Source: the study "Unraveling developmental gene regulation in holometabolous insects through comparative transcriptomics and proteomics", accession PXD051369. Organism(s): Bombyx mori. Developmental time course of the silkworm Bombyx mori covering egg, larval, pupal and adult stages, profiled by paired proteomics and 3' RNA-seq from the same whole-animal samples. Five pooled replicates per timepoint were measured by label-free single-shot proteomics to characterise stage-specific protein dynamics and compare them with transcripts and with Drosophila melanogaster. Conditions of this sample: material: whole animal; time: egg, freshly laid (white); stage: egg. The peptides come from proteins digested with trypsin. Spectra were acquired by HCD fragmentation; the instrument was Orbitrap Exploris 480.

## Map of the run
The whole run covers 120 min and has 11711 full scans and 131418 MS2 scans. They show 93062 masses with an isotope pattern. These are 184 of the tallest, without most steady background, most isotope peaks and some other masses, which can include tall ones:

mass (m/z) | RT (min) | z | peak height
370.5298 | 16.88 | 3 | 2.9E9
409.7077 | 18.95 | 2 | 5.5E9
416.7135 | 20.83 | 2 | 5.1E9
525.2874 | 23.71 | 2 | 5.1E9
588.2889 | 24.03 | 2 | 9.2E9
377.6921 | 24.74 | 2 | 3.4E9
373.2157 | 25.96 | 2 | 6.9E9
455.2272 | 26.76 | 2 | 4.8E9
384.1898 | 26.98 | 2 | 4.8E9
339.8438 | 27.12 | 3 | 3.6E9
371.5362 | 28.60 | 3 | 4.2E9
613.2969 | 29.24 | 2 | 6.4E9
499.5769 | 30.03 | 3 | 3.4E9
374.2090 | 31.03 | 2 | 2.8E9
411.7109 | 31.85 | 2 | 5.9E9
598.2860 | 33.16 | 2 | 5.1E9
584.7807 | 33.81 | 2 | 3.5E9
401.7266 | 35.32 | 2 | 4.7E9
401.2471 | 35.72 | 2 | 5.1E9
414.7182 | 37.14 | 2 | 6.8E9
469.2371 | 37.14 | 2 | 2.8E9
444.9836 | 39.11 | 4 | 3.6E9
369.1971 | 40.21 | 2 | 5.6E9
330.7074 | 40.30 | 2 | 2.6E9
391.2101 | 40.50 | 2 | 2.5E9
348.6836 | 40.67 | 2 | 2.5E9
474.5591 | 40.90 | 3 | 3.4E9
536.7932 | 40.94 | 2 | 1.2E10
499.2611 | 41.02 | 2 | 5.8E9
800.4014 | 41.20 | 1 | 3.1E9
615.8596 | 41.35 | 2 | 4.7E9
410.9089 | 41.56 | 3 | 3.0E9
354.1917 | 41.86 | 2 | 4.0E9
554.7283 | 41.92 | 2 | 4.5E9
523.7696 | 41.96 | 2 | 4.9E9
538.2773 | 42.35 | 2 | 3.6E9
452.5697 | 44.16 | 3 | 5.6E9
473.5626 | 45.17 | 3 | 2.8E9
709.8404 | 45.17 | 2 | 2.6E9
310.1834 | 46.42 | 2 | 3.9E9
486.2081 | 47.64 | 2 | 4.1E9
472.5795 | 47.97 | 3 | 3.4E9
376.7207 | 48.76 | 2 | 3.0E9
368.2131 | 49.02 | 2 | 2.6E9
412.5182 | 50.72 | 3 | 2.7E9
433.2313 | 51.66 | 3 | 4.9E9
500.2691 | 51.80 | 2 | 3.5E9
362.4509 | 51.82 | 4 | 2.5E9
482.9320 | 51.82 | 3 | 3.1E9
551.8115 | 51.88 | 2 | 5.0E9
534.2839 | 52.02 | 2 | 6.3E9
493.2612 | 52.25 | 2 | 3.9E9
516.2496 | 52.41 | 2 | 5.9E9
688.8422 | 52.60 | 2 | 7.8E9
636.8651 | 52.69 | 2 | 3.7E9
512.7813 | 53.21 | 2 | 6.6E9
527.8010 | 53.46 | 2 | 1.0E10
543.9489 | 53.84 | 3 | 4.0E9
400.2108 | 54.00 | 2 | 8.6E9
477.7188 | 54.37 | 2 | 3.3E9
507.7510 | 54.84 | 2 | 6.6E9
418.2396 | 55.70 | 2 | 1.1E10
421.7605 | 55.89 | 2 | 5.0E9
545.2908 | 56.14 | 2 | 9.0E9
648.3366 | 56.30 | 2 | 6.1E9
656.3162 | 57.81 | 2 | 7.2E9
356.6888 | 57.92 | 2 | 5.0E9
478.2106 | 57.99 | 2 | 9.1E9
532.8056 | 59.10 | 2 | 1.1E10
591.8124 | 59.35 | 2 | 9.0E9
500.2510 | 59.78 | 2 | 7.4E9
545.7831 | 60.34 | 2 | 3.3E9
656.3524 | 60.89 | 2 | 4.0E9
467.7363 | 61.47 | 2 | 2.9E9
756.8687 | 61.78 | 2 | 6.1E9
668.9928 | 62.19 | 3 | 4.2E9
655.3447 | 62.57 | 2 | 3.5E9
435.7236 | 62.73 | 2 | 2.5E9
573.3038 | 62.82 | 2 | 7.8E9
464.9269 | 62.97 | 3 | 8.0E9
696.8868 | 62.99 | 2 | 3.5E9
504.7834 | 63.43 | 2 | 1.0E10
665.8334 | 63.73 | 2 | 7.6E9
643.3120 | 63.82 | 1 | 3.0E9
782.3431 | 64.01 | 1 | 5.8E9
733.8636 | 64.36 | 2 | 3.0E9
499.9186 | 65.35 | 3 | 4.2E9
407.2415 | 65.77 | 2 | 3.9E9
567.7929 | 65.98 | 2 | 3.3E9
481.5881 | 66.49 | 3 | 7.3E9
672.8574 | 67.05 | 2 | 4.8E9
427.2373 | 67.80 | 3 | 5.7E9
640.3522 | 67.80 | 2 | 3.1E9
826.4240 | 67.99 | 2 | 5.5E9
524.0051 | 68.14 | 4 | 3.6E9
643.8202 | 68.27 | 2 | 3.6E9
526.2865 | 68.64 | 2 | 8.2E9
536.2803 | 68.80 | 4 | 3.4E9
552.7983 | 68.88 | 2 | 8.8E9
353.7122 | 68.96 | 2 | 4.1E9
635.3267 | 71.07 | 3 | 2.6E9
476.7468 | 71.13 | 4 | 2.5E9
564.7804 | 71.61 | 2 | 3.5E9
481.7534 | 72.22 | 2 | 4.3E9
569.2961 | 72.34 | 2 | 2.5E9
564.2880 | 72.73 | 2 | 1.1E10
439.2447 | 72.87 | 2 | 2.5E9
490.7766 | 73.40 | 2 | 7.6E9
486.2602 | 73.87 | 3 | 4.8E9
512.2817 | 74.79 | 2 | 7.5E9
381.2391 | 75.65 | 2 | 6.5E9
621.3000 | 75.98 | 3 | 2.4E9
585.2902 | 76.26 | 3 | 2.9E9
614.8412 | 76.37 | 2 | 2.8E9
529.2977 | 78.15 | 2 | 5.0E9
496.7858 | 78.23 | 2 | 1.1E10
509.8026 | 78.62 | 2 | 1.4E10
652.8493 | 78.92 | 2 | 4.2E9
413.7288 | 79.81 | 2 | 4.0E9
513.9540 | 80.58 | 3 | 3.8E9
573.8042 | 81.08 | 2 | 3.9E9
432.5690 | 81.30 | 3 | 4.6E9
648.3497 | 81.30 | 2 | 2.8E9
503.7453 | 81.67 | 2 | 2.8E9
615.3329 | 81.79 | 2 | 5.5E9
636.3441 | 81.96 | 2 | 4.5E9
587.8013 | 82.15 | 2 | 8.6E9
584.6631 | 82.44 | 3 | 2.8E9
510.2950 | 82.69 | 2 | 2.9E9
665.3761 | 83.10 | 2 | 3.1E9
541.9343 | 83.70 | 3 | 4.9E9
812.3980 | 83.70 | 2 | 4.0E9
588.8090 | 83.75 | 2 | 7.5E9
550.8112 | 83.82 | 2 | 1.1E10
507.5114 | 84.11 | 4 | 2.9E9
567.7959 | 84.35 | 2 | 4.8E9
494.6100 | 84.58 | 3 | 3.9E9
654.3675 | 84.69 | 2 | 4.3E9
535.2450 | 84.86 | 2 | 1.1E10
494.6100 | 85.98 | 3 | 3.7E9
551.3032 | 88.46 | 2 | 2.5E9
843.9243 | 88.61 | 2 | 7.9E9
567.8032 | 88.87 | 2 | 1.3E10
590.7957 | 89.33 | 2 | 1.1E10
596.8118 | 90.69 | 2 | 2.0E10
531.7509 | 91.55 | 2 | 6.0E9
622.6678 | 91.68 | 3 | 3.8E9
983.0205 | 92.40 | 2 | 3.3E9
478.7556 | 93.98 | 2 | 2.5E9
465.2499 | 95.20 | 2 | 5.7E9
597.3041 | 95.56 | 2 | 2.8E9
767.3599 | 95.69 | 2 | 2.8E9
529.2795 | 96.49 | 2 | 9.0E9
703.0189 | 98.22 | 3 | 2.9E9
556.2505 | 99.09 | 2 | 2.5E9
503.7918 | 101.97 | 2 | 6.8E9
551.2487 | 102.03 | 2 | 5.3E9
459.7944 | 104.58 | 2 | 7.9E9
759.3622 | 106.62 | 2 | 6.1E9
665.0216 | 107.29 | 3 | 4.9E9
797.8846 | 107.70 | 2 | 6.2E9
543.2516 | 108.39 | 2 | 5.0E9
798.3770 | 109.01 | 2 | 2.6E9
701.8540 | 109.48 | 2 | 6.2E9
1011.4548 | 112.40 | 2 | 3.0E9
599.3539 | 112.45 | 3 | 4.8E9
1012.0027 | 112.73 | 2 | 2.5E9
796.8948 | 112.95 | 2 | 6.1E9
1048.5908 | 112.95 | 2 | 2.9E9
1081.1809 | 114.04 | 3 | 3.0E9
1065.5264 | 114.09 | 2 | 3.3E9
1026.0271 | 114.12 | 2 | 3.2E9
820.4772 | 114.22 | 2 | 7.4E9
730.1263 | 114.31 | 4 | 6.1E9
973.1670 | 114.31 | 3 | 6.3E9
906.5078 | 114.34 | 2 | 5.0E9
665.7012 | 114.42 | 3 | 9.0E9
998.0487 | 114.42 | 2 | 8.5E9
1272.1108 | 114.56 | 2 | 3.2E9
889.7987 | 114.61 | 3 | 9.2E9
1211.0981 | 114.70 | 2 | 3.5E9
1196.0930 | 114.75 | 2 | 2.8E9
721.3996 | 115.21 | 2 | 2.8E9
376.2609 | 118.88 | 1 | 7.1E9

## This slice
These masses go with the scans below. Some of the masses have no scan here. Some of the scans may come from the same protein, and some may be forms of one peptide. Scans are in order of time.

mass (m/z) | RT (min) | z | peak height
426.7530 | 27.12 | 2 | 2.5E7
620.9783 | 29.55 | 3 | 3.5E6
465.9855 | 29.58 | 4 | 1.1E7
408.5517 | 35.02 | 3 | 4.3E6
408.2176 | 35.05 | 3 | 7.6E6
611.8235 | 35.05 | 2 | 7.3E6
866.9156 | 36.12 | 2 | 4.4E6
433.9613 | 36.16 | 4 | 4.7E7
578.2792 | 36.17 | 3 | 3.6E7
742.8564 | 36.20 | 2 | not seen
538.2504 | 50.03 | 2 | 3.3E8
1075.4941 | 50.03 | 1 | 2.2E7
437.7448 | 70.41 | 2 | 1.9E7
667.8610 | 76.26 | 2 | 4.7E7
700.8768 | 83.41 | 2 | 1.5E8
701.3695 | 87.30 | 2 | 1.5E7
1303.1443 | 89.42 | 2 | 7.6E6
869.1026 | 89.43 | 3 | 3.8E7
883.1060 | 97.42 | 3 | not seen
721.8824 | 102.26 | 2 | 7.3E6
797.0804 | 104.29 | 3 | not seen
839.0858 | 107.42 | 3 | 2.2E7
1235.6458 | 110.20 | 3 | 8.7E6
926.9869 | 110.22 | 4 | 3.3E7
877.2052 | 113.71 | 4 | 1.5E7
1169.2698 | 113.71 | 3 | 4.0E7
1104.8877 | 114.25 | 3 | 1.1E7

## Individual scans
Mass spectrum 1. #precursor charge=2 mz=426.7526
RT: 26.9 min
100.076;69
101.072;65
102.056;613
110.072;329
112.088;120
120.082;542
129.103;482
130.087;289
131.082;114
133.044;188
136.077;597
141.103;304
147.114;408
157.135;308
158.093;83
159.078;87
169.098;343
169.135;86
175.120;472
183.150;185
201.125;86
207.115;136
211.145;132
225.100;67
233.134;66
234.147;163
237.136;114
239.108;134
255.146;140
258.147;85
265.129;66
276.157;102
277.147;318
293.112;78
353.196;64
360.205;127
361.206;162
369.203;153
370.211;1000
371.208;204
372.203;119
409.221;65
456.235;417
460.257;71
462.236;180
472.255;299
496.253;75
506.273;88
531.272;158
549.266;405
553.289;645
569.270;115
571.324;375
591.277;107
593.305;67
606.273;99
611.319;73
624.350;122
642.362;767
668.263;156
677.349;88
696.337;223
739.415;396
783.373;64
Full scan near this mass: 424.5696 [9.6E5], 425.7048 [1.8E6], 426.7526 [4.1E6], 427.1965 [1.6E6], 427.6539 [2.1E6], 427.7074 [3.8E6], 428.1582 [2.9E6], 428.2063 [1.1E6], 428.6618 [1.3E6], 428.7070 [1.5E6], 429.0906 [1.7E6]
Marked peaks: 370.211 = y7(2+); 642.362 = y6; 129.103 = y1-18; 147.114 = y1; 739.415 = y7; 571.324 = y5; 110.072 = Imm-H; 472.255 = y4; 130.087 = y1-17; 371.208 = y3; 183.150 = a2; 234.147 = y2; 361.206 = y7-18(2+); 211.145 = b2; 624.350 = y6-18; 506.273 = internal PAVTH; 593.305 = internal PAVTHS; 409.221 = internal AVTH; 353.196 = y3-18
Possible identities:
  LPAVTHSK (99%)
From: Chitinase-like protein EN03 (EN03, Q9GV28)

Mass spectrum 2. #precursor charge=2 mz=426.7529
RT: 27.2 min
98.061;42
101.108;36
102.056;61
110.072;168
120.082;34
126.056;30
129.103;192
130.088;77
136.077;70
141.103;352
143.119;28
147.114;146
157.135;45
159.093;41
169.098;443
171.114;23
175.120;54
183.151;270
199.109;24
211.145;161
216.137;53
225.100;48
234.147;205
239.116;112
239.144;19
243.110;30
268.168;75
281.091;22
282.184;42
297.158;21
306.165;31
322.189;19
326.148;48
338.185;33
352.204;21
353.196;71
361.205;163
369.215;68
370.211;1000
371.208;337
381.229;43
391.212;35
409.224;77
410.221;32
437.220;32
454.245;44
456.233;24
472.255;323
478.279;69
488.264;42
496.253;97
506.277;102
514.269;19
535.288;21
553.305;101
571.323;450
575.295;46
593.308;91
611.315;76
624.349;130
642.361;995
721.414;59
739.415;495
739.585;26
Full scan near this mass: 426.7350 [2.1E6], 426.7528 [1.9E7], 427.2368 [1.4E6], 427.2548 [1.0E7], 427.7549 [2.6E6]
Same precursor as scan 1 and at about the same time. Shared peaks include scan 1's y1, y2, y3, y4, y5, y6, y7 and y7(2+).
Marked peaks: 370.211 = y7(2+); 642.361 = y6; 739.415 = y7; 571.323 = y5; 169.098 = internal PA; 141.103 = internal PA-28; 371.208 = y3; 472.255 = y4; 183.151 = a2; 234.147 = y2; 129.103 = y1-18; 110.072 = Imm-H; 361.205 = y7-18(2+); 211.145 = b2; 147.114 = y1; 624.349 = y6-18; 239.116 = internal TH; 506.277 = internal PAVTH; 593.308 = internal PAVTHS; 130.088 = y1-17; 409.224 = internal AVTH; 268.168 = internal PAV; 353.196 = y3-18; 369.215 = internal PAVT; 216.137 = y2-18; 326.148 = internal THS; 225.100 = internal HS; 454.245 = y4-18; 282.184 = b3; 101.108 = Imm-K; 338.185 = internal VTH; 143.119 = internal AV-28; 171.114 = internal AV
Possible identities:
  LPAVTHSK (99%)
From: Chitinase-like protein EN03 (EN03, Q9GV28)

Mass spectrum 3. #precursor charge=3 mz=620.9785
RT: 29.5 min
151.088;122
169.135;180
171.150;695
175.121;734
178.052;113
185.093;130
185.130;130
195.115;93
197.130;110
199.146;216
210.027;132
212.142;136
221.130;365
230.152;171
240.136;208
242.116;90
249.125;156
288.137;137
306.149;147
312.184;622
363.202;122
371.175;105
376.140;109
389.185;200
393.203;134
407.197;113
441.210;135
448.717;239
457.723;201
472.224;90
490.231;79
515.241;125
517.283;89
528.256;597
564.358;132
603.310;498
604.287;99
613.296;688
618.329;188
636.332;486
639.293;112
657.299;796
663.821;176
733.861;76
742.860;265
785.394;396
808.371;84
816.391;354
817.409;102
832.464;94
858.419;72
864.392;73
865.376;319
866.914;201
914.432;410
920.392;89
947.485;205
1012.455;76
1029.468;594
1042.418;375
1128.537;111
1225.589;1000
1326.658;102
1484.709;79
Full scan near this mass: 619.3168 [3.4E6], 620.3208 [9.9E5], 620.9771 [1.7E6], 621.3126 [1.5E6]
Marked peaks: 1225.589 = y10; 657.299 = y5; 175.121 = y1; 613.296 = y10(2+); 312.184 = y2; 528.256 = y4; 1029.468 = y8; 636.332 = b6; 914.432 = y7; 785.394 = y6; 221.130 = internal TF-28; 816.391 = y14(2+); 742.860 = y13(2+); 448.717 = y7-18(2+); 947.485 = b9; 866.914 = y15(2+); 457.723 = y7(2+); 618.329 = b6-18; 169.135 = internal PV-28; 663.821 = y11(2+); 230.152 = b2; 249.125 = internal TF; 306.149 = internal TFG; 288.137 = internal TFG-18; 212.142 = b2-18; 393.203 = y6(2+); 515.241 = y8(2+); 407.197 = internal TFGT; 639.293 = y5-18; 1128.537 = y9; 197.130 = internal PV; 604.287 = y10-18(2+); 832.464 = b8; 517.283 = b5-18; 1484.709 = y13; 1012.455 = y8-17; 733.861 = y13-18(2+)
Possible identities:
  KTFGTTPVDEKESEHR (99%)
From: Chitinase-like protein EN03 (EN03, Q9GV28)

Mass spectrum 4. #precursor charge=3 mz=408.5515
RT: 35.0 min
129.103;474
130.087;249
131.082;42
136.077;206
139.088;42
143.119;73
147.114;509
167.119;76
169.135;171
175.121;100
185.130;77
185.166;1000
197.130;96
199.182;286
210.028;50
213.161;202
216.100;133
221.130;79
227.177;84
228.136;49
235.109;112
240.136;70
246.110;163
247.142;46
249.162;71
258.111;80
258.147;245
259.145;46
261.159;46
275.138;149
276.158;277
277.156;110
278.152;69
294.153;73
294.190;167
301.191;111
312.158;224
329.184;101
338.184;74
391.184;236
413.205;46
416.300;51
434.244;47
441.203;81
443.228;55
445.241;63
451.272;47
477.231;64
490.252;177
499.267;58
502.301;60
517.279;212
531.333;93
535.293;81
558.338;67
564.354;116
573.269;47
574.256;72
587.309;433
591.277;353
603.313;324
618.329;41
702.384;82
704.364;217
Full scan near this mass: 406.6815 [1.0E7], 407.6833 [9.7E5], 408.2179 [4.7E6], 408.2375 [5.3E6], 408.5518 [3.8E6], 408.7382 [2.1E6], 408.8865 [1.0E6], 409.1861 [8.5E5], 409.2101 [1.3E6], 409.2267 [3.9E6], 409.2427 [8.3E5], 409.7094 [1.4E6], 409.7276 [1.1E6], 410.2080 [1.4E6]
Marked peaks: 147.114 = y1; 129.103 = y1-18; 587.309 = y5; 276.158 = y2; 130.087 = y1-17; 258.147 = y2-18; 391.184 = y3; 312.158 = internal PVD; 517.279 = b5-18; 490.252 = y4; 441.203 = internal PVDE; 535.293 = b5; 294.153 = y5(2+); 434.244 = b4; 259.145 = b5-18(2+); 413.205 = internal TPVD; 618.329 = b6-18
Possible identities:
  KTFGTTPVDEK as its M+1 isotope (99%)
From: Chitinase-like protein EN03 (EN03, Q9GV28)

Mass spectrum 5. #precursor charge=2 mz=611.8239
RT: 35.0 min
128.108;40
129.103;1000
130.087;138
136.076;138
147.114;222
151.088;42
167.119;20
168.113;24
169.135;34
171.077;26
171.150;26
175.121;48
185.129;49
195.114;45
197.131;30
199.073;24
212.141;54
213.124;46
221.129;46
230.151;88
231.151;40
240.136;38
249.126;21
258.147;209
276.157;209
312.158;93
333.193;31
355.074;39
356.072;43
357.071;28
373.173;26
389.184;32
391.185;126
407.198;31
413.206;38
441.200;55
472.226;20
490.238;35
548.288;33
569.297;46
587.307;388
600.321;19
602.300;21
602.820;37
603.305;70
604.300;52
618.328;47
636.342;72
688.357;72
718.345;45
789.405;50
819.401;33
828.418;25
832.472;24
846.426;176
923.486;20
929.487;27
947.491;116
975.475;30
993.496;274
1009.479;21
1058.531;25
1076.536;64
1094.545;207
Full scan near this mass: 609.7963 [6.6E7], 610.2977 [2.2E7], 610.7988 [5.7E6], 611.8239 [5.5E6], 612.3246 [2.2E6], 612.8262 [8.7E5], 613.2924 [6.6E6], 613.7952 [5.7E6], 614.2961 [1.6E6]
Compared with scan 3, this peptide measures about 638.28 Da lighter. The peaks in common include that scan's b2, b6 and b9. Shifted by that mass: that scan's y6 to 147.114 (y1 here), y7 to 276.157 (y2 here), y8 to 391.185 (y3 here), y10 to 587.307 (y5 here), y13 to 846.426 (y8 here).
Marked peaks: 129.103 = y1-18; 587.307 = y5; 993.496 = y9; 147.114 = y1; 276.157 = y2; 258.147 = y2-18; 1094.545 = y10; 846.426 = y8; 130.087 = y1-17; 391.185 = y3; 947.491 = b9; 312.158 = internal PVD; 230.151 = b2; 636.342 = b6; 688.357 = y6; 603.305 = precursor-17(2+); 1076.536 = b10; 441.200 = internal PVDE; 212.141 = b2-18; 789.405 = y7; 618.328 = b6-18; 221.129 = internal TF-28; 569.297 = y5-18; 213.124 = b2-17; 413.206 = internal TPVD; 602.820 = precursor-18(2+); 169.135 = internal PV-28; 407.198 = internal TFGT; 197.131 = internal PV; 929.487 = b9-18; 373.173 = y3-18; 828.418 = y8-18; 1058.531 = b10-18; 249.126 = internal TF
Possible identities:
  KTFGTTPVDEK (99%)
From: Chitinase-like protein EN03 (EN03, Q9GV28)

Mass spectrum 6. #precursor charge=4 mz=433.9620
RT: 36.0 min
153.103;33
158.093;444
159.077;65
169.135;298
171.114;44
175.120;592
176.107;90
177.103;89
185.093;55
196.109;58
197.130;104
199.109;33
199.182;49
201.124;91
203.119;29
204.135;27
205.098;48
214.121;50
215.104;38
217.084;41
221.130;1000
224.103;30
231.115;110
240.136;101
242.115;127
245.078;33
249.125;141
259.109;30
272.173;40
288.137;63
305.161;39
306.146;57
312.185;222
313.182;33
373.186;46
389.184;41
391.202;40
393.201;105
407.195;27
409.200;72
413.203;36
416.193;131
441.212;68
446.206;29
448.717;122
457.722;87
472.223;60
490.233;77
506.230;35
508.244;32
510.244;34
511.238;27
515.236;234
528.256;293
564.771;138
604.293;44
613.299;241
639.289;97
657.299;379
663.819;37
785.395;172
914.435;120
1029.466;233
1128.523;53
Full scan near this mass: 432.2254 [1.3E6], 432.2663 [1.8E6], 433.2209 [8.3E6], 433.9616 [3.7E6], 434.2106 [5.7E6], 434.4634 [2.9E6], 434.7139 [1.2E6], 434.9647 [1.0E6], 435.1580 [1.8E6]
Against scan 3, this peptide measures about 128.09 Da lighter. Shared peaks include that scan's y6, y6(2+), y7, y7(2+), y8, y8(2+), y10(2+) and y11(2+). Shifted by that mass: scan 3's b6 to 508.244 (b5 here).
Marked peaks: 221.130 = a2; 175.120 = y1; 158.093 = y1-17; 657.299 = y5; 169.135 = internal PV-28; 528.256 = y4; 613.299 = y10(2+); 515.236 = y8(2+); 1029.466 = y8; 785.395 = y6; 249.125 = b2; 564.771 = y9(2+); 448.717 = y7-18(2+); 914.435 = y7; 231.115 = b2-18; 393.201 = y6(2+); 197.130 = internal PV; 639.289 = y5-18; 177.103 = internal FG-28; 457.722 = y7(2+); 490.233 = b5-18; 409.200 = y10(3+); 159.077 = internal GT; 288.137 = b3-18; 306.146 = b3; 205.098 = internal FG; 604.293 = y10-18(2+); 171.114 = internal TP-28; 217.084 = internal ES; 389.184 = b4-18; 215.104 = internal VD; 663.819 = y11(2+); 413.203 = internal TPVD; 506.230 = y8-18(2+); 510.244 = y4-18; 199.109 = internal TP; 245.078 = internal DE; 508.244 = b5; 407.195 = b4
Possible identities:
  TFGTTPVDEKESEHR (99%)
From: Chitinase-like protein EN03 (EN03, Q9GV28)

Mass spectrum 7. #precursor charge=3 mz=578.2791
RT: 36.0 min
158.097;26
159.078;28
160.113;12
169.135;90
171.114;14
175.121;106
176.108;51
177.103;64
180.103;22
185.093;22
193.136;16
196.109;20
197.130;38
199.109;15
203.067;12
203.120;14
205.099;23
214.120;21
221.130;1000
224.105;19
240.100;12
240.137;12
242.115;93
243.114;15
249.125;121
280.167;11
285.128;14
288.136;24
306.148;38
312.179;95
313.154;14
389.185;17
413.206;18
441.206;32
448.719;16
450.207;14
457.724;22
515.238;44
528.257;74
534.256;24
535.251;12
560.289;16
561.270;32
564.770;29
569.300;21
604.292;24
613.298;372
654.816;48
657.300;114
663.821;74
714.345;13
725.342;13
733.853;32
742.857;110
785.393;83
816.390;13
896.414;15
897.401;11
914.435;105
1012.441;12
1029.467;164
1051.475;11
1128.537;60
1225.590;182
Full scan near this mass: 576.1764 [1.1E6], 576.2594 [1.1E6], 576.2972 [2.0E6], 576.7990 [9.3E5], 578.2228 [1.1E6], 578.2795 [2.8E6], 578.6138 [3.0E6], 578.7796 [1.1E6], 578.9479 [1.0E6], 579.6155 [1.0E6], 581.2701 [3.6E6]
The same neutral mass as scan 6, in a different charge state and at about the same time. Recurring here: scan 6's y6, y7, y7(2+), y8, y8(2+), y9(2+), y10(2+) and y11(2+).
Marked peaks: 221.130 = a2; 613.298 = y10(2+); 1225.590 = y10; 1029.467 = y8; 249.125 = b2; 657.300 = y5; 742.857 = y13(2+); 175.121 = y1; 914.435 = y7; 312.179 = y2; 169.135 = internal PV-28; 785.393 = y6; 528.257 = y4; 663.821 = y11(2+); 177.103 = internal FG-28; 1128.537 = y9; 654.816 = y11-18(2+); 515.238 = y8(2+); 197.130 = internal PV; 306.148 = b3; 733.853 = y13-18(2+); 564.770 = y9(2+); 159.078 = internal GT; 604.292 = y10-18(2+); 288.136 = b3-18; 205.099 = internal FG; 457.724 = y7(2+); 569.300 = internal PVDEK; 413.206 = internal TPVD; 389.185 = b4-18; 448.719 = y7-18(2+); 199.109 = internal TP; 171.114 = internal TP-28; 714.345 = y12(2+); 816.390 = y14(2+); 1012.441 = y8-17; 897.401 = y7-17
Possible identities:
  TFGTTPVDEKESEHR (99%)
From: Chitinase-like protein EN03 (EN03, Q9GV28)

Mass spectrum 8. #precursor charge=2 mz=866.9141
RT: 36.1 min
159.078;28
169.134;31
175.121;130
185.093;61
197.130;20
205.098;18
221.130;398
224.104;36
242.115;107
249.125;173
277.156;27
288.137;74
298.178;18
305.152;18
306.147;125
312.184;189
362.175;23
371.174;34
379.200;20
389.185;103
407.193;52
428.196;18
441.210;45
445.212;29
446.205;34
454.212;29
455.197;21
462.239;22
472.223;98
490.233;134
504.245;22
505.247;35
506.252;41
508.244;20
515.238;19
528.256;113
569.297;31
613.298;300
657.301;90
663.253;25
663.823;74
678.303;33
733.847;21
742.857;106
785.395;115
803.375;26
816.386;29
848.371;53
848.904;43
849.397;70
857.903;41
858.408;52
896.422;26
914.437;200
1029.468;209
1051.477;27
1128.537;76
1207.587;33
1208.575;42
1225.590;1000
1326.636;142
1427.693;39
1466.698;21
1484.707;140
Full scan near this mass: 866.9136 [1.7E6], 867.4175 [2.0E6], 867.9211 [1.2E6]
Same neutral mass as scan 7, in a different charge state and at about the same time. Shared peaks include scan 7's y8, y8(2+), y9, y10, y10(2+), y11(2+), y13(2+) and y14(2+).
Marked peaks: 1225.590 = y10; 221.130 = a2; 613.298 = y10(2+); 1029.468 = y8; 914.437 = y7; 312.184 = y2; 249.125 = b2; 1326.636 = y11; 1484.707 = y13; 490.233 = b5-18; 175.121 = y1; 306.147 = b3; 785.395 = y6; 528.256 = y4; 742.857 = y13(2+); 389.185 = b4-18; 657.301 = y5; 1128.537 = y9; 288.137 = b3-18; 663.823 = y11(2+); 858.408 = precursor-17(2+); 407.193 = b4; 1427.693 = y12; 1207.587 = y10-18; 569.297 = internal PVDEK; 169.134 = internal PV-28; 816.386 = y14(2+); 159.078 = internal GT; 896.422 = y7-18; 1466.698 = y13-18; 733.847 = y13-18(2+); 508.244 = b5; 197.130 = internal PV; 379.200 = a4; 515.238 = y8(2+); 205.098 = internal FG; 298.178 = internal TPV
Possible identities:
  TFGTTPVDEKESEHR (99%)
From: Chitinase-like protein EN03 (EN03, Q9GV28)

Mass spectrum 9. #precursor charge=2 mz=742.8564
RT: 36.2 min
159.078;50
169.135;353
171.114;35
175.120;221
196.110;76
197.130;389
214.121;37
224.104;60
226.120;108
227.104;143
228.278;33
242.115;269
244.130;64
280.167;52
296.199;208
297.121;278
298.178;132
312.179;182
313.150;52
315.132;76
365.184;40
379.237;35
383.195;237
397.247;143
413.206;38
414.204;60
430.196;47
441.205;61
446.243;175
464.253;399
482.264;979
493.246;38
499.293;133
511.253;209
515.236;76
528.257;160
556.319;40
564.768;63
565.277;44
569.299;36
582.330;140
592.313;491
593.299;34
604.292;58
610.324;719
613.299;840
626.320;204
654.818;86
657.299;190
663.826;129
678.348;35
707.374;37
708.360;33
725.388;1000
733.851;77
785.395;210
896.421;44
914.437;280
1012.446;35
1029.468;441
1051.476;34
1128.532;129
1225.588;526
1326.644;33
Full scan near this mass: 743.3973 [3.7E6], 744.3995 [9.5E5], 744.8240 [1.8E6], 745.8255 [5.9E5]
Compared with scan 8, the neutral mass is about 248.12 Da lighter. Shared peaks include scan 8's y7, y8, y8(2+), y9, y10, y10(2+), y11 and y11(2+). Shifted by that mass: that scan's b4 to 159.078 (b2 here).
Marked peaks: 613.299 = y10(2+); 1225.588 = y10; 1029.468 = y8; 914.437 = y7; 242.115 = b3-18; 175.120 = y1; 785.395 = y6; 657.299 = y5; 312.179 = y2; 528.257 = y4; 298.178 = internal TPV; 663.826 = y11(2+); 1128.532 = y9; 654.818 = y11-18(2+); 733.851 = precursor-18(2+); 515.236 = y8(2+); 564.768 = y9(2+); 604.292 = y10-18(2+); 280.167 = internal TPV-18; 159.078 = b2; 896.421 = y7-18; 413.206 = internal TPVD; 569.299 = internal PVDEK; 1012.446 = y8-17; 1326.644 = y11
Possible identities:
  GTTPVDEKESEHR (99%)
From: Chitinase-like protein EN03 (EN03, Q9GV28)

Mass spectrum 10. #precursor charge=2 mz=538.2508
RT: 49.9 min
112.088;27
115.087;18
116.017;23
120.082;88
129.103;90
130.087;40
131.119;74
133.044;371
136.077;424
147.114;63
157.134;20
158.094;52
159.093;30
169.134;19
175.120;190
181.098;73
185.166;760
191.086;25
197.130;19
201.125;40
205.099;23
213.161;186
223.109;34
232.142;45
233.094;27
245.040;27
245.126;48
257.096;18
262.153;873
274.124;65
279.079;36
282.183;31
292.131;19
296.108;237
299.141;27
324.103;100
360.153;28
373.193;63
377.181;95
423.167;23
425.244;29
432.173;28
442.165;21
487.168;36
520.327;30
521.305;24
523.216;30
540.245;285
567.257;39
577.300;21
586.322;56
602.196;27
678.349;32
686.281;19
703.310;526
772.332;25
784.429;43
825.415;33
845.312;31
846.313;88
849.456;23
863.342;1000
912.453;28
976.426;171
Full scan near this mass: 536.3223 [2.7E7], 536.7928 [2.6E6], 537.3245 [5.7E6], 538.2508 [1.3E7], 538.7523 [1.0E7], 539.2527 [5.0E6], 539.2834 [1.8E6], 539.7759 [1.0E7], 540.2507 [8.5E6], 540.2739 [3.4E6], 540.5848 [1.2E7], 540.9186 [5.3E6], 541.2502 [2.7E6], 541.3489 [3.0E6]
Marked peaks: 863.342 = y6; 262.153 = y2; 185.166 = a2; 703.310 = y5; 136.077 = Imm-Y; 133.044 = Imm-C(cam); 540.245 = y4; 296.108 = internal C(+57.02)Y-28; 175.120 = y1; 213.161 = b2; 976.426 = y7; 324.103 = internal C(+57.02)Y; 377.181 = y3; 846.313 = y6-17; 274.124 = internal LC(+57.02); 373.193 = b3; 158.094 = y1-17; 245.126 = y2-17; 487.168 = internal C(+57.02)YY; 523.216 = y4-17; 360.153 = y3-17; 432.173 = y6(2+); 112.088 = Imm-R-17; 602.196 = internal C(+57.02)YYD; 423.167 = y6-18(2+); 442.165 = internal YYD; 686.281 = y5-17
Possible identities:
  VLC(+57.02)YYDSR (99%)
From: Chitinase-like protein EN03 (EN03, Q9GV28)

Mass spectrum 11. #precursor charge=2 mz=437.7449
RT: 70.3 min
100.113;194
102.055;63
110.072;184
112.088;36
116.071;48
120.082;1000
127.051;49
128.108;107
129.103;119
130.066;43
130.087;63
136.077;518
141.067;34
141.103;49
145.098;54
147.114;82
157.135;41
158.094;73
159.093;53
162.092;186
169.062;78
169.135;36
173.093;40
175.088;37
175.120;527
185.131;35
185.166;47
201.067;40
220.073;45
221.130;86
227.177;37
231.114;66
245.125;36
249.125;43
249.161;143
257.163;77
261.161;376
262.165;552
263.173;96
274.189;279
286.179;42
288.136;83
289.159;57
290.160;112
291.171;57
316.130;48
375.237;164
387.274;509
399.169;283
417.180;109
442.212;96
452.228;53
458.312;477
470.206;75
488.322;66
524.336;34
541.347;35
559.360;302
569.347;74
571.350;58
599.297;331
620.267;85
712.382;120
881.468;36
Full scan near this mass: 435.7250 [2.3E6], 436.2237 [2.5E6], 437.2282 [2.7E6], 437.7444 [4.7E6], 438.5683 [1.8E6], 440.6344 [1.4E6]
Marked peaks: 120.082 = Imm-F; 175.120 = y1; 387.274 = y3; 458.312 = y4; 559.360 = y5; 399.169 = b4-18; 274.189 = y2; 417.180 = b4; 221.130 = internal FT-28; 288.136 = a3; 169.062 = b2; 257.163 = y2-17; 470.206 = b5-18; 158.094 = y1-17; 231.114 = internal FT-18; 102.055 = Imm-E; 145.098 = internal TA-28; 316.130 = b3; 249.125 = internal FT; 286.179 = internal TAL; 157.135 = internal AL-28; 173.093 = internal TA; 112.088 = Imm-R-17; 185.131 = internal AL; 541.347 = y5-18; 141.067 = a2
Possible identities:
  (-18.01)-EGFTALVR (75%)
  none of these (25%)
From: Chitinase-like protein EN03 (EN03, Q9GV28), if the peptide is right

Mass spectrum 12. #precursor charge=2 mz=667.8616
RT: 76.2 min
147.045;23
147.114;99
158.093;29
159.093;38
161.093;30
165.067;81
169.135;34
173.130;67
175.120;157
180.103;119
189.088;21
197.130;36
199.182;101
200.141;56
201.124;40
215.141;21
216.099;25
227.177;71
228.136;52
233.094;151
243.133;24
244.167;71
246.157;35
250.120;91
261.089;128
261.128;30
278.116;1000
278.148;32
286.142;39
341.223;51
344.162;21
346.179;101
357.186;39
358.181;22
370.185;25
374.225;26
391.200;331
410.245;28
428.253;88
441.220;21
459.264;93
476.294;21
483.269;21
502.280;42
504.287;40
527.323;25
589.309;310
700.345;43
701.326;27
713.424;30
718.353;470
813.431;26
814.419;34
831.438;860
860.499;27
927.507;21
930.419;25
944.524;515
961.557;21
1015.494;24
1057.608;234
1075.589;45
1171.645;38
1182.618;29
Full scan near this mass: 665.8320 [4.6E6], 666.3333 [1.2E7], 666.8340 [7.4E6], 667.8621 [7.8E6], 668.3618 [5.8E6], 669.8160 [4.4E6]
Marked peaks: 278.116 = b2; 831.438 = y7; 944.524 = y8; 718.353 = y6; 391.200 = b3; 589.309 = y5; 1057.608 = y9; 175.120 = y1; 261.089 = b2-17; 199.182 = internal LL-28; 250.120 = a2; 227.177 = internal LL; 200.141 = internal NL-28; 228.136 = internal NL; 341.223 = internal NLL; 700.345 = y6-18; 502.280 = y4; 504.287 = b4; 1171.645 = y10; 246.157 = y2; 814.419 = y7-17; 158.093 = y1-17; 701.326 = y6-17; 813.431 = y7-18; 216.099 = internal SQ; 476.294 = a4
Possible identities:
  YNLLLESQQAR (99%)
From: Chitinase-like protein EN03 (EN03, Q9GV28)

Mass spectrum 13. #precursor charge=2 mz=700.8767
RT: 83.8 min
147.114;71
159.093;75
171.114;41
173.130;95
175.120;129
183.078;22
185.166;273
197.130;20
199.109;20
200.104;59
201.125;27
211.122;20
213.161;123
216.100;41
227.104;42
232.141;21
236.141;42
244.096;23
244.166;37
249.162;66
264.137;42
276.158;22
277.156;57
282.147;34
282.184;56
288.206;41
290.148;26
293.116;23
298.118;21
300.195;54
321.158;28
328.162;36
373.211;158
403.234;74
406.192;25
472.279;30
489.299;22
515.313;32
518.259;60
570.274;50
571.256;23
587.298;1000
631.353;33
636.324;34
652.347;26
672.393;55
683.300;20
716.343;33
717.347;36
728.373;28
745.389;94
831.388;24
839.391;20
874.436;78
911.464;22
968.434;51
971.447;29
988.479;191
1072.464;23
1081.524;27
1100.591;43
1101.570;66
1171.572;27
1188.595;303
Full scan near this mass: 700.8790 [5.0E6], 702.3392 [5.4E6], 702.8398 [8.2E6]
Marked peaks: 1188.595 = y10; 185.166 = a2; 988.479 = y8; 175.120 = y1; 213.161 = b2; 745.389 = y6; 874.436 = y7; 403.234 = y3; 1101.570 = y9; 518.259 = y4; 282.184 = b3-18; 300.195 = b3; 971.447 = y8-17; 1171.572 = y10-17; 290.148 = y2
Possible identities:
  LVSLNENLDIDR (99%)
From: Chitinase-like protein EN03 (EN03, Q9GV28)

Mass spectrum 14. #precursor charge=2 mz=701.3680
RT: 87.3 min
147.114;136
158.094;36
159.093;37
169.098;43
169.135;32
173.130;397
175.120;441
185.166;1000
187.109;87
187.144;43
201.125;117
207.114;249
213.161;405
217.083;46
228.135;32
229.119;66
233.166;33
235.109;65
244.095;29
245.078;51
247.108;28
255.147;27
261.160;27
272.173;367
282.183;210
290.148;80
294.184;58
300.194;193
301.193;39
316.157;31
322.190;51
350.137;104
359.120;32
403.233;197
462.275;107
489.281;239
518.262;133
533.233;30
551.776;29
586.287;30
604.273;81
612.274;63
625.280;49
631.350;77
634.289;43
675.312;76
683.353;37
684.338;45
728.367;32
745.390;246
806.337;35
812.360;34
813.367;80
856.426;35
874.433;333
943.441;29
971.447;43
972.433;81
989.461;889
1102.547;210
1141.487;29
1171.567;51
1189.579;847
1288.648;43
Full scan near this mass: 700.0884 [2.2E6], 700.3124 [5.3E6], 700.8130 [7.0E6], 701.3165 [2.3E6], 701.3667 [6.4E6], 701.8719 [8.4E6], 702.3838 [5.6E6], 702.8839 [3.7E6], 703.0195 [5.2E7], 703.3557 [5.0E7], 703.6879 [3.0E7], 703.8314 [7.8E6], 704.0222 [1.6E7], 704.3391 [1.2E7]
Relative to scan 13, this peptide measures about 0.98 Da heavier. The peaks in common include that scan's b2, b3, y1, y2, y3, y4, y6 and y7. Shifted by that mass: that scan's y8 to 989.461, y9 to 1102.547, y10 to 1189.579.
Marked peaks: 185.166 = a2; 989.461 = y8; 1189.579 = y10; 175.120 = y1; 213.161 = b2; 173.130 = internal SL-28; 874.433 = y7; 745.390 = y6; 282.183 = b3-18; 1102.547 = y9; 403.233 = y3; 300.194 = b3; 518.262 = y4; 201.125 = internal SL; 187.109 = internal VS; 972.433 = y8-17; 290.148 = y2; 631.350 = y5; 229.119 = internal LN(+0.98); 245.078 = internal N(+0.98)E; 1171.567 = y10-18; 217.083 = internal N(+0.98)E-28; 971.447 = y8-18; 169.098 = internal VS-18; 1288.648 = y11; 158.094 = y1-17; 856.426 = y7-18; 359.120 = internal N(+0.98)EN; 728.367 = y6-17; 228.135 = internal NL; 586.287 = y10-18(2+); 551.776 = y9(2+); 244.095 = internal EN
Possible identities:
  LVSLN(+0.98)ENLDIDR (99%)
From: Chitinase-like protein EN03 (EN03, Q9GV28)

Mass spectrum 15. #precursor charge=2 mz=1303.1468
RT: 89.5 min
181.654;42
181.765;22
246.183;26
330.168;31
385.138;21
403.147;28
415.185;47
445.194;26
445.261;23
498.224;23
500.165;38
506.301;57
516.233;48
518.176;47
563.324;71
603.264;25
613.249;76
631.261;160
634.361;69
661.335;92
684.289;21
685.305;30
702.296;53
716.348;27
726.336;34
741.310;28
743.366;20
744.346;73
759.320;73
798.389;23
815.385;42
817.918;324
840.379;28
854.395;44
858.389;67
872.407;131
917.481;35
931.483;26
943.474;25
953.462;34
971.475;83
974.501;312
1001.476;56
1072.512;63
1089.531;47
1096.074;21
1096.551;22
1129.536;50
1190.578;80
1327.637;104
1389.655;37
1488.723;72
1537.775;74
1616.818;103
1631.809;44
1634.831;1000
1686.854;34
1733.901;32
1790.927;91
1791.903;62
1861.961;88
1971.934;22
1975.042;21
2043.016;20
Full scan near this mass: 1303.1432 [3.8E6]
Marked peaks: 1634.831 = y16; 817.918 = y16(2+); 974.501 = y10; 631.261 = b6; 872.407 = b9; 1327.637 = y13; 1616.818 = y16-18; 661.335 = internal PPIHTD; 1790.927 = y18; 1861.961 = y19; 971.475 = b10; 1190.578 = y12; 613.249 = b6-18; 1537.775 = y15; 744.346 = b7; 563.324 = y5; 634.361 = y6; 1072.512 = y11-17; 506.301 = y4; 415.185 = b4; 1089.531 = y11; 854.395 = b9-18; 1631.809 = b16; 815.385 = b8; 917.481 = y9; 953.462 = b10-18; 726.336 = b7-18; 1733.901 = y17; 330.168 = internal SEI; 403.147 = internal ADSE; 716.348 = a7; 246.183 = y2; 445.194 = internal DSEI; 931.483 = y19(2+); 943.474 = a10; 603.264 = a6; 445.261 = internal PPIH; 1971.934 = b20; 1975.042 = y20
Possible identities:
  LDADSEIAGVPPIHTDGPGEAGPYVK (99%)
From: a variant or close relative of Chitinase-like protein EN03 (EN03, Q9GV28)

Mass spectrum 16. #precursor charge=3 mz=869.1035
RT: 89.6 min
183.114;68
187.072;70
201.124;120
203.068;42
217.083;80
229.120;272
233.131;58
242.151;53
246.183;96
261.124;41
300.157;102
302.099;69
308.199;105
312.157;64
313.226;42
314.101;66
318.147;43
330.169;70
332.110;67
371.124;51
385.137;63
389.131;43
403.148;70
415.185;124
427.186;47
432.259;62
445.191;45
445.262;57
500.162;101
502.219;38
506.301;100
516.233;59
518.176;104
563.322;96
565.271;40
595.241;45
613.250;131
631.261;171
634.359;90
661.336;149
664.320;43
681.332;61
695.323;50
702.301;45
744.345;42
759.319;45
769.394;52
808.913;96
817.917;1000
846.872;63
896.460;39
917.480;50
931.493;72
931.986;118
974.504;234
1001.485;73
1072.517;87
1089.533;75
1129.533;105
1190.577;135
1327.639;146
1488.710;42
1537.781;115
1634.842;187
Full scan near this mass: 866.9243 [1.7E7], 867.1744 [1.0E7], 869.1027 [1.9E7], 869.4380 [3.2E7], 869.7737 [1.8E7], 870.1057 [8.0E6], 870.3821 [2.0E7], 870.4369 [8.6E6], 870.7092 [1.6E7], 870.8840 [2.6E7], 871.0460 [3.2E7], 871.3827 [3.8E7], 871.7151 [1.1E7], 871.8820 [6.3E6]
Same neutral mass as scan 15, at another charge and at about the same time. Recurring here: scan 15's y10, y11, y12, y13, y15, y16, y16(2+) and y19(2+).
Marked peaks: 817.917 = y16(2+); 229.120 = b2; 974.504 = y10; 1634.842 = y16; 631.261 = b6; 661.336 = internal PPIHTD; 1327.639 = y13; 1190.577 = y12; 613.250 = b6-18; 415.185 = b4; 201.124 = a2; 1537.781 = y15; 308.199 = internal PPI; 300.157 = b3; 506.301 = y4; 563.322 = y5; 246.183 = y2; 808.913 = y16-18(2+); 634.359 = y6; 217.083 = internal SE; 1089.533 = y11; 931.493 = y19(2+); 330.169 = internal SEI; 187.072 = internal DA; 403.148 = internal ADSE; 302.099 = internal DAD; 332.110 = internal DSE; 314.101 = internal DSE-18; 312.157 = internal SEI-18; 233.131 = internal PY-28; 445.262 = internal PPIH; 242.151 = internal IAG; 769.394 = y15(2+); 917.480 = y9; 389.131 = internal DADS; 318.147 = internal GPY; 664.320 = y13(2+); 744.345 = b7; 203.068 = internal DS; 261.124 = internal PY; 502.219 = b5
Possible identities:
  LDADSEIAGVPPIHTDGPGEAGPYVK (99%)
From: a variant or close relative of Chitinase-like protein EN03 (EN03, Q9GV28)

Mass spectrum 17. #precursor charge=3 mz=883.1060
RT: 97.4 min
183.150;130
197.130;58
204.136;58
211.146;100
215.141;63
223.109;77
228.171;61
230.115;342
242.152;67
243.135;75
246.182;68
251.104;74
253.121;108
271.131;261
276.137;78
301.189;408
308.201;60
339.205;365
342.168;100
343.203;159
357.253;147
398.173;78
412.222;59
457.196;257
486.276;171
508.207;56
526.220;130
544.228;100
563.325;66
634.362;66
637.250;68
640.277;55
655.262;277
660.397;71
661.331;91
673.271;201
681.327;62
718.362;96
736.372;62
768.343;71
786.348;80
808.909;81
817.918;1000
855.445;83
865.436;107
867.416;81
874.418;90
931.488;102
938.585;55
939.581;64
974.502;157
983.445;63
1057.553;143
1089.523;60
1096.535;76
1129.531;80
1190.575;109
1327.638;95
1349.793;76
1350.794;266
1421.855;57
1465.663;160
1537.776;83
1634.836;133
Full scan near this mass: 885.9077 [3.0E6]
Compared with scan 16, this peptide measures about 42.01 Da heavier. The peaks in common include that scan's y10, y11, y12, y13, y15, y16, y16(2+) and y19(2+). Moved by the same mass: that scan's b2 to 271.131, b3 to 342.168, b4 to 457.196, b5 to 544.228, b6 to 673.271.
Marked peaks: 817.918 = y16(2+); 655.262 = b6-18; 271.131 = b2; 457.196 = b4; 673.271 = b6; 974.502 = y10; 1634.836 = y16; 526.220 = b5-18; 183.150 = internal PI-28; 1190.575 = y12; 253.121 = b2-18; 931.488 = y19(2+); 211.146 = internal PI; 342.168 = b3; 544.228 = b5; 1327.638 = y13; 661.331 = internal PPIHTD; 1537.776 = y15; 808.909 = y16-18(2+); 786.348 = b7; 243.135 = a2; 768.343 = b7-18; 246.182 = y2; 242.152 = internal IAG; 563.325 = y5; 634.362 = y6; 228.171 = y2-18; 308.201 = internal PPI; 1089.523 = y11; 197.130 = internal VP
Possible identities:
  (+42.01)-LDADSEIAGVPPIHTDGPGEAGPYVK (90%)
From: a variant or close relative of Chitinase-like protein EN03 (EN03, Q9GV28)

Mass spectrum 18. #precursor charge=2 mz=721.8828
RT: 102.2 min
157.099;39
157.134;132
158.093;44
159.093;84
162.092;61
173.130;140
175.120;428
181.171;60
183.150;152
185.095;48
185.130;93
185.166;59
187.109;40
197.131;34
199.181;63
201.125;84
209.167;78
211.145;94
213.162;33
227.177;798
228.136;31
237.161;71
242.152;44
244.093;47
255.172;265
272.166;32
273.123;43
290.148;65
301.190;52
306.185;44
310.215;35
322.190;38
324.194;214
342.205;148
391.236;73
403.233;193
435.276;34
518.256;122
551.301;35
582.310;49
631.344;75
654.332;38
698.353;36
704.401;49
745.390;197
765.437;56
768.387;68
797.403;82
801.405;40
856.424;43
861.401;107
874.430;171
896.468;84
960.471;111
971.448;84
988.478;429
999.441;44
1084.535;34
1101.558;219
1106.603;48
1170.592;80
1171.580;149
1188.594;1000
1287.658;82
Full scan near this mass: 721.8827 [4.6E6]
Against scan 13, this peptide measures about 42.01 Da heavier. Recurring here: scan 13's y2, y3, y4, y6, y7, y8, y9 and y10. Moved by the same mass: that scan's b2 to 255.172, b3 to 342.205.
Marked peaks: 1188.594 = y10; 227.177 = a2; 988.478 = y8; 175.120 = y1; 255.172 = b2; 1101.558 = y9; 324.194 = b3-18; 745.390 = y6; 403.233 = y3; 874.430 = y7; 342.205 = b3; 173.130 = internal SL-28; 518.256 = y4; 201.125 = internal SL; 971.448 = y8-17; 1287.658 = y11; 1170.592 = y10-18; 631.344 = y5; 237.161 = b2-18; 290.148 = y2; 244.093 = internal NE; 158.093 = y1-17; 856.424 = y7-18; 273.123 = y2-17; 187.109 = internal VS; 1084.535 = y9-17; 228.136 = internal LN
Possible identities:
  (+42.01)-LVSLNENLDIDR (80%)
  none of these (20%)
From: Chitinase-like protein EN03 (EN03, Q9GV28), if the peptide is right

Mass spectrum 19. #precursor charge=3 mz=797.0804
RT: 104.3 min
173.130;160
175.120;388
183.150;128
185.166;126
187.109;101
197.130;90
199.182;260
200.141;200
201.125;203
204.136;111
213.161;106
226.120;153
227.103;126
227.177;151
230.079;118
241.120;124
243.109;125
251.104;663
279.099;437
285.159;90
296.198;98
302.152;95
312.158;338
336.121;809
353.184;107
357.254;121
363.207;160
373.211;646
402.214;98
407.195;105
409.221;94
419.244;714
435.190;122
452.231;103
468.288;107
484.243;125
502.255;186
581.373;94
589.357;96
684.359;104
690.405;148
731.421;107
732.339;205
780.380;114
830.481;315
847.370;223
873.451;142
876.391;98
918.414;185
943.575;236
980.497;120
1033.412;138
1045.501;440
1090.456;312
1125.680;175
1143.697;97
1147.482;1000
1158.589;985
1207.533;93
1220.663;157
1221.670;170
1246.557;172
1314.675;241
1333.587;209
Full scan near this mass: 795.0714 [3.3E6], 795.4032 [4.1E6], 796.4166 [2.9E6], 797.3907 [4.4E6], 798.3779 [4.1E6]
Marked peaks: 1147.482 = y11; 373.211 = y3; 830.481 = b8; 1090.456 = y10; 943.575 = b9; 847.370 = y7; 1333.587 = y13; 732.339 = y6; 200.141 = b2; 502.255 = y4; 918.414 = y8; 1125.680 = b11-18; 1246.557 = y12; 363.207 = b3; 484.243 = y4-18; 230.079 = internal GGD; 780.380 = y15(2+); 468.288 = internal PGLTV; 731.421 = b7; 187.109 = y3(2+); 1143.697 = b11; 581.373 = internal PGLTVL
Possible identities:
  AKYPGLTVLLSVGGDADTEEPEK (99%)
From: Chitinase-like protein EN03 (EN03, Q9GV28)

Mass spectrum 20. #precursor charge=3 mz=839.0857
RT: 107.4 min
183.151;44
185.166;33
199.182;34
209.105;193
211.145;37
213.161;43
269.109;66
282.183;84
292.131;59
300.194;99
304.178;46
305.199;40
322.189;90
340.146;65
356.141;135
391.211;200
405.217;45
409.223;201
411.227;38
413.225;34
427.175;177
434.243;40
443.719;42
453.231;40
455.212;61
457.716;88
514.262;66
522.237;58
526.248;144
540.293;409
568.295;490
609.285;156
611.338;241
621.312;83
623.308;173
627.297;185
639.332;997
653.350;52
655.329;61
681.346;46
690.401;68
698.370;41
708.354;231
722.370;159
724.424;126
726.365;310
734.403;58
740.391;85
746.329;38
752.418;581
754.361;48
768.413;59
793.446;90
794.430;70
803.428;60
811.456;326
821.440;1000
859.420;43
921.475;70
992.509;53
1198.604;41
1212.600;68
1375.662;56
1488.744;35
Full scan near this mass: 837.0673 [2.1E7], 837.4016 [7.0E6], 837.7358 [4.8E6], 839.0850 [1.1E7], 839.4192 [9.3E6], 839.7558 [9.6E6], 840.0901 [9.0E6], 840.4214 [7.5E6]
Marked peaks: 623.308 = y5; 457.716 = b8(2+); 282.183 = b3; 921.475 = y8; 1212.600 = y11; 514.262 = b9(2+); 1375.662 = y12; 992.509 = y9; 411.227 = y3; 1488.744 = y13
Possible identities:
  PALSFC(+57.02)THLLYGYAGIQPDTYK (90%)
From: a variant or close relative of Chitinase-like protein EN03 (EN03, Q9GV28)

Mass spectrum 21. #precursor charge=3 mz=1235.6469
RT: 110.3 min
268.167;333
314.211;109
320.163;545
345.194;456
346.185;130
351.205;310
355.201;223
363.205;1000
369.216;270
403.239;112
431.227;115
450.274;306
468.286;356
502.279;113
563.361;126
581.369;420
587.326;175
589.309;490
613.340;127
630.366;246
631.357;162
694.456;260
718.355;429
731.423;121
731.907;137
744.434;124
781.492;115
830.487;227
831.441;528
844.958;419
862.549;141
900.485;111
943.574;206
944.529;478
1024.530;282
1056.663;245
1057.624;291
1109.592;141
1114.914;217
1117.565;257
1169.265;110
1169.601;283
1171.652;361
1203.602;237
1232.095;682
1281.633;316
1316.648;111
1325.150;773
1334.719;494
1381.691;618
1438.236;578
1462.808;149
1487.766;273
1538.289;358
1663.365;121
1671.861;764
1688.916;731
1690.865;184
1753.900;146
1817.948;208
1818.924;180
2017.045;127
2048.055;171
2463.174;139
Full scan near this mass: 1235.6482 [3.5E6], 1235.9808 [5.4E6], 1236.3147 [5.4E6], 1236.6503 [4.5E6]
Compared with scan 19, the neutral mass is about 1315.70 Da heavier. Recurring here: that scan's b3, b7, b8 and b9. Moved by the same mass, divided by the ion's charge: scan 19's y3 to 1688.916 (y14 here), y3(2+) to 844.958 (y14(2+) here), y4 to 1817.948 (y15 here), y6 to 2048.055 (y17 here), y11 to 2463.174 (y22 here).
Marked peaks: 363.205 = b3; 1325.150 = y24(2+); 1671.861 = y31(2+); 1688.916 = y14; 1232.095 = y22(2+); 1381.691 = y25(2+); 1438.236 = y26(2+); 831.441 = y7; 1334.719 = y11; 589.309 = y5; 944.529 = y8; 345.194 = b3-18; 718.355 = y6; 581.369 = internal PGLTVL; 844.958 = y14(2+); 1171.652 = y10; 1538.289 = y28(2+); 468.286 = internal PGLTV; 268.167 = internal PGL; 1281.633 = y23(2+); 1057.624 = y9; 1024.530 = y17(2+); 1487.766 = y27(2+); 369.216 = internal PGLT; 1117.565 = y19(2+); 630.366 = b6; 1056.663 = b10; 1203.602 = y21(2+); 830.487 = b8; 355.201 = internal PEK; 1114.914 = y31(3+); 1817.948 = y15; 943.574 = b9; 2048.055 = y17; 1462.808 = y12; 2463.174 = y22; 731.907 = y12(2+); 346.185 = b3-17; 613.340 = b6-17; 2017.045 = b20; 1663.365 = y31-17(2+); 731.423 = b7; 502.279 = y4; 900.485 = y15-18(2+); 1316.648 = y24-17(2+); 314.211 = internal LTV
Possible identities:
  AKYPGLTVLLSVGGDADTEEPEKYNLLLESQQAR (99%)
From: Chitinase-like protein EN03 (EN03, Q9GV28)

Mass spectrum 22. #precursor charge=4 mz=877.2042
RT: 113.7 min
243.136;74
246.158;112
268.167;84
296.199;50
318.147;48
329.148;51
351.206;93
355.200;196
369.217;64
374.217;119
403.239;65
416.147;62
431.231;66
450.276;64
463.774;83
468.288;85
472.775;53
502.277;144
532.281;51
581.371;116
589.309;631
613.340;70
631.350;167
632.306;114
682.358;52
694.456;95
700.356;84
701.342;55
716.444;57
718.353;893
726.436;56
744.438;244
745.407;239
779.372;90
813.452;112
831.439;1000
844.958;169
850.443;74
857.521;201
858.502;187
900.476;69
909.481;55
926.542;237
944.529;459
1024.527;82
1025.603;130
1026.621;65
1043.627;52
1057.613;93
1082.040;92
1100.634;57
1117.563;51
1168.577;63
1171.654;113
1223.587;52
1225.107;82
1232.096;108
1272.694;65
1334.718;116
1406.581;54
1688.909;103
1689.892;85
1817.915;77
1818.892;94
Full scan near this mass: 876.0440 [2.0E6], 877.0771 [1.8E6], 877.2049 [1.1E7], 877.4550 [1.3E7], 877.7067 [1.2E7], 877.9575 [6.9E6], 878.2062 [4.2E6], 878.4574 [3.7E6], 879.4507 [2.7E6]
Relative to scan 21, this peptide measures about 199.13 Da lighter. The peaks in common include that scan's y9, y10, y11, y14, y14(2+), y17(2+), y19(2+) and y22(2+). Moved by the same mass: scan 21's b6 to 431.231 (b4 here), b7 to 532.281 (b5 here), b8 to 631.350 (b6 here), b9 to 744.438 (b7 here), b10 to 857.521 (b8 here).
Marked peaks: 831.439 = y7; 718.353 = y6; 589.309 = y5; 944.529 = y8; 744.438 = b7; 926.542 = b9-18; 857.521 = b8; 355.200 = internal PEK; 844.958 = y14(2+); 631.350 = b6; 502.277 = y4; 1025.603 = b10-18; 374.217 = y3; 581.371 = internal PGLTVL; 1334.718 = y11; 632.306 = internal PEKYN; 1171.654 = y10; 246.158 = y2; 1232.096 = y22(2+); 1688.909 = y14; 1057.613 = y9; 1082.040 = y18(2+); 468.288 = internal PGLTV; 268.167 = internal PGL; 1225.107 = b23(2+); 1024.527 = y17(2+); 243.136 = internal LE; 613.340 = b6-18; 900.476 = y15-18(2+); 431.231 = b4; 403.239 = a4; 1272.694 = b13; 369.217 = internal PGLT; 1100.634 = b11; 716.444 = a7; 909.481 = y15(2+); 1223.587 = y22-17(2+); 1043.627 = b10; 532.281 = b5; 1117.563 = y19(2+); 329.148 = internal VGGD; 318.147 = b3
Possible identities:
  YPGLTVLLSVGGDADTEEPEKYNLLLESQQAR (99%)
From: Chitinase-like protein EN03 (EN03, Q9GV28)

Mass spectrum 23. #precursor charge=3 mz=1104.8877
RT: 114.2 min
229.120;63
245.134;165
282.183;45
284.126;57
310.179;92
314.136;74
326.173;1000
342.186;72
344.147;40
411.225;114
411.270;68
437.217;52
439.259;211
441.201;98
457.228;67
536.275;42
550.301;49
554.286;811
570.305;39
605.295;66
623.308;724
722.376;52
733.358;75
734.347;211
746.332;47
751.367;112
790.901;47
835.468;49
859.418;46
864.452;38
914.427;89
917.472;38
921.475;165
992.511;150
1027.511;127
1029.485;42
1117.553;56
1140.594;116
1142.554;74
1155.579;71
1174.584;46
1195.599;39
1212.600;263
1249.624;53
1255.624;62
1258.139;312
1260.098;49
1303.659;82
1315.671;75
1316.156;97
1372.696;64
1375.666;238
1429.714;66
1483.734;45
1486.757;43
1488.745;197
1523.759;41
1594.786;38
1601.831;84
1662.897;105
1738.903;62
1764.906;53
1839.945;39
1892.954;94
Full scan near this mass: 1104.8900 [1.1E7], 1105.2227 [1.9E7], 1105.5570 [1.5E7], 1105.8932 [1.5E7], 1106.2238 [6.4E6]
Compared with scan 20, this peptide measures about 797.41 Da heavier. Shared peaks include scan 20's y3, y5, y8, y9, y11, y12 and y13.
Marked peaks: 326.173 = internal PLD; 554.286 = internal PLDLD; 623.308 = y5; 1258.139 = y22(2+); 1212.600 = y11; 1375.666 = y12; 439.259 = internal LPLD; 734.347 = y6-17; 1488.745 = y13; 921.475 = y8; 245.134 = b2; 992.511 = y9; 411.225 = y3; 751.367 = y6; 441.201 = internal DLDP; 310.179 = y2; 1601.831 = y14; 733.358 = y6-18; 314.136 = internal PDT; 342.186 = b3; 1155.579 = y10; 1429.714 = y25(2+); 605.295 = y5-18; 229.120 = internal LD; 1738.903 = y15; 284.126 = internal DPA; 1117.553 = y19(2+); 1249.624 = y22-17(2+); 282.183 = internal PAL; 344.147 = internal DLD; 1839.945 = y16; 570.305 = b5; 864.452 = y7
Possible identities:
  MLPLDLDPALSFC(+57.02)THLLYGYAGIQPDTYK (99%)
From: a variant or close relative of Chitinase-like protein EN03 (EN03, Q9GV28)

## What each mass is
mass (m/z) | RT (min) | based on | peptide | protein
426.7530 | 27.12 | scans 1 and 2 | LPAVTHSK | EN03
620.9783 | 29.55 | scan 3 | KTFGTTPVDEKESEHR | EN03
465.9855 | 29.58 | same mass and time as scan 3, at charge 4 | KTFGTTPVDEKESEHR | EN03
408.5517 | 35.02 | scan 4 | KTFGTTPVDEK as its M+1 isotope | EN03
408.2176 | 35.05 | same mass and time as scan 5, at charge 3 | KTFGTTPVDEK | EN03
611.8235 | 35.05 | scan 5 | KTFGTTPVDEK | EN03
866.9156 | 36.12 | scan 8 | TFGTTPVDEKESEHR | EN03
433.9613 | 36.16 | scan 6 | TFGTTPVDEKESEHR | EN03
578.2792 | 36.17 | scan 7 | TFGTTPVDEKESEHR | EN03
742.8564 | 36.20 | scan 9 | GTTPVDEKESEHR | EN03
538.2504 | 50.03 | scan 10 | VLC(+57.02)YYDSR | EN03
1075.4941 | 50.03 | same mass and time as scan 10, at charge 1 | VLC(+57.02)YYDSR | EN03
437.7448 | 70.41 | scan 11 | (-18.01)-EGFTALVR (uncertain) | EN03, if the peptide is right
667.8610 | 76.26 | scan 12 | YNLLLESQQAR | EN03
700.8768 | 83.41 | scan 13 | LVSLNENLDIDR | EN03
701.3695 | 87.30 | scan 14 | LVSLN(+0.98)ENLDIDR | EN03
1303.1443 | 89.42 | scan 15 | LDADSEIAGVPPIHTDGPGEAGPYVK | a variant or close relative of EN03
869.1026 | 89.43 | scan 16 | LDADSEIAGVPPIHTDGPGEAGPYVK | a variant or close relative of EN03
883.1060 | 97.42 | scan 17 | (+42.01)-LDADSEIAGVPPIHTDGPGEAGPYVK | a variant or close relative of EN03
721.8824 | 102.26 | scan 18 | (+42.01)-LVSLNENLDIDR (uncertain) | EN03, if the peptide is right
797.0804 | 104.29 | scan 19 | AKYPGLTVLLSVGGDADTEEPEK | EN03
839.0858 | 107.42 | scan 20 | PALSFC(+57.02)THLLYGYAGIQPDTYK | a variant or close relative of EN03
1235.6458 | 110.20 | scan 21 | AKYPGLTVLLSVGGDADTEEPEKYNLLLESQQAR | EN03
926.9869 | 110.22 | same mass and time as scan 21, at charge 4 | AKYPGLTVLLSVGGDADTEEPEKYNLLLESQQAR | EN03
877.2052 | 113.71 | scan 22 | YPGLTVLLSVGGDADTEEPEKYNLLLESQQAR | EN03
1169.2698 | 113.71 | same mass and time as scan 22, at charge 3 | YPGLTVLLSVGGDADTEEPEKYNLLLESQQAR | EN03
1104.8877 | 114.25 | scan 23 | MLPLDLDPALSFC(+57.02)THLLYGYAGIQPDTYK | a variant or close relative of EN03

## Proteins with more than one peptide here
- Scans 1, 2, 3, 4, 5, 6, 7, 8, 9, 10, 12, 13, 14, 15, 16, 17, 19, 20, 21, 22 and 23: 14 peptides of Chitinase-like protein EN03 (EN03, Q9GV28) or of its close relatives. Scans 11 and 18 may belong here too.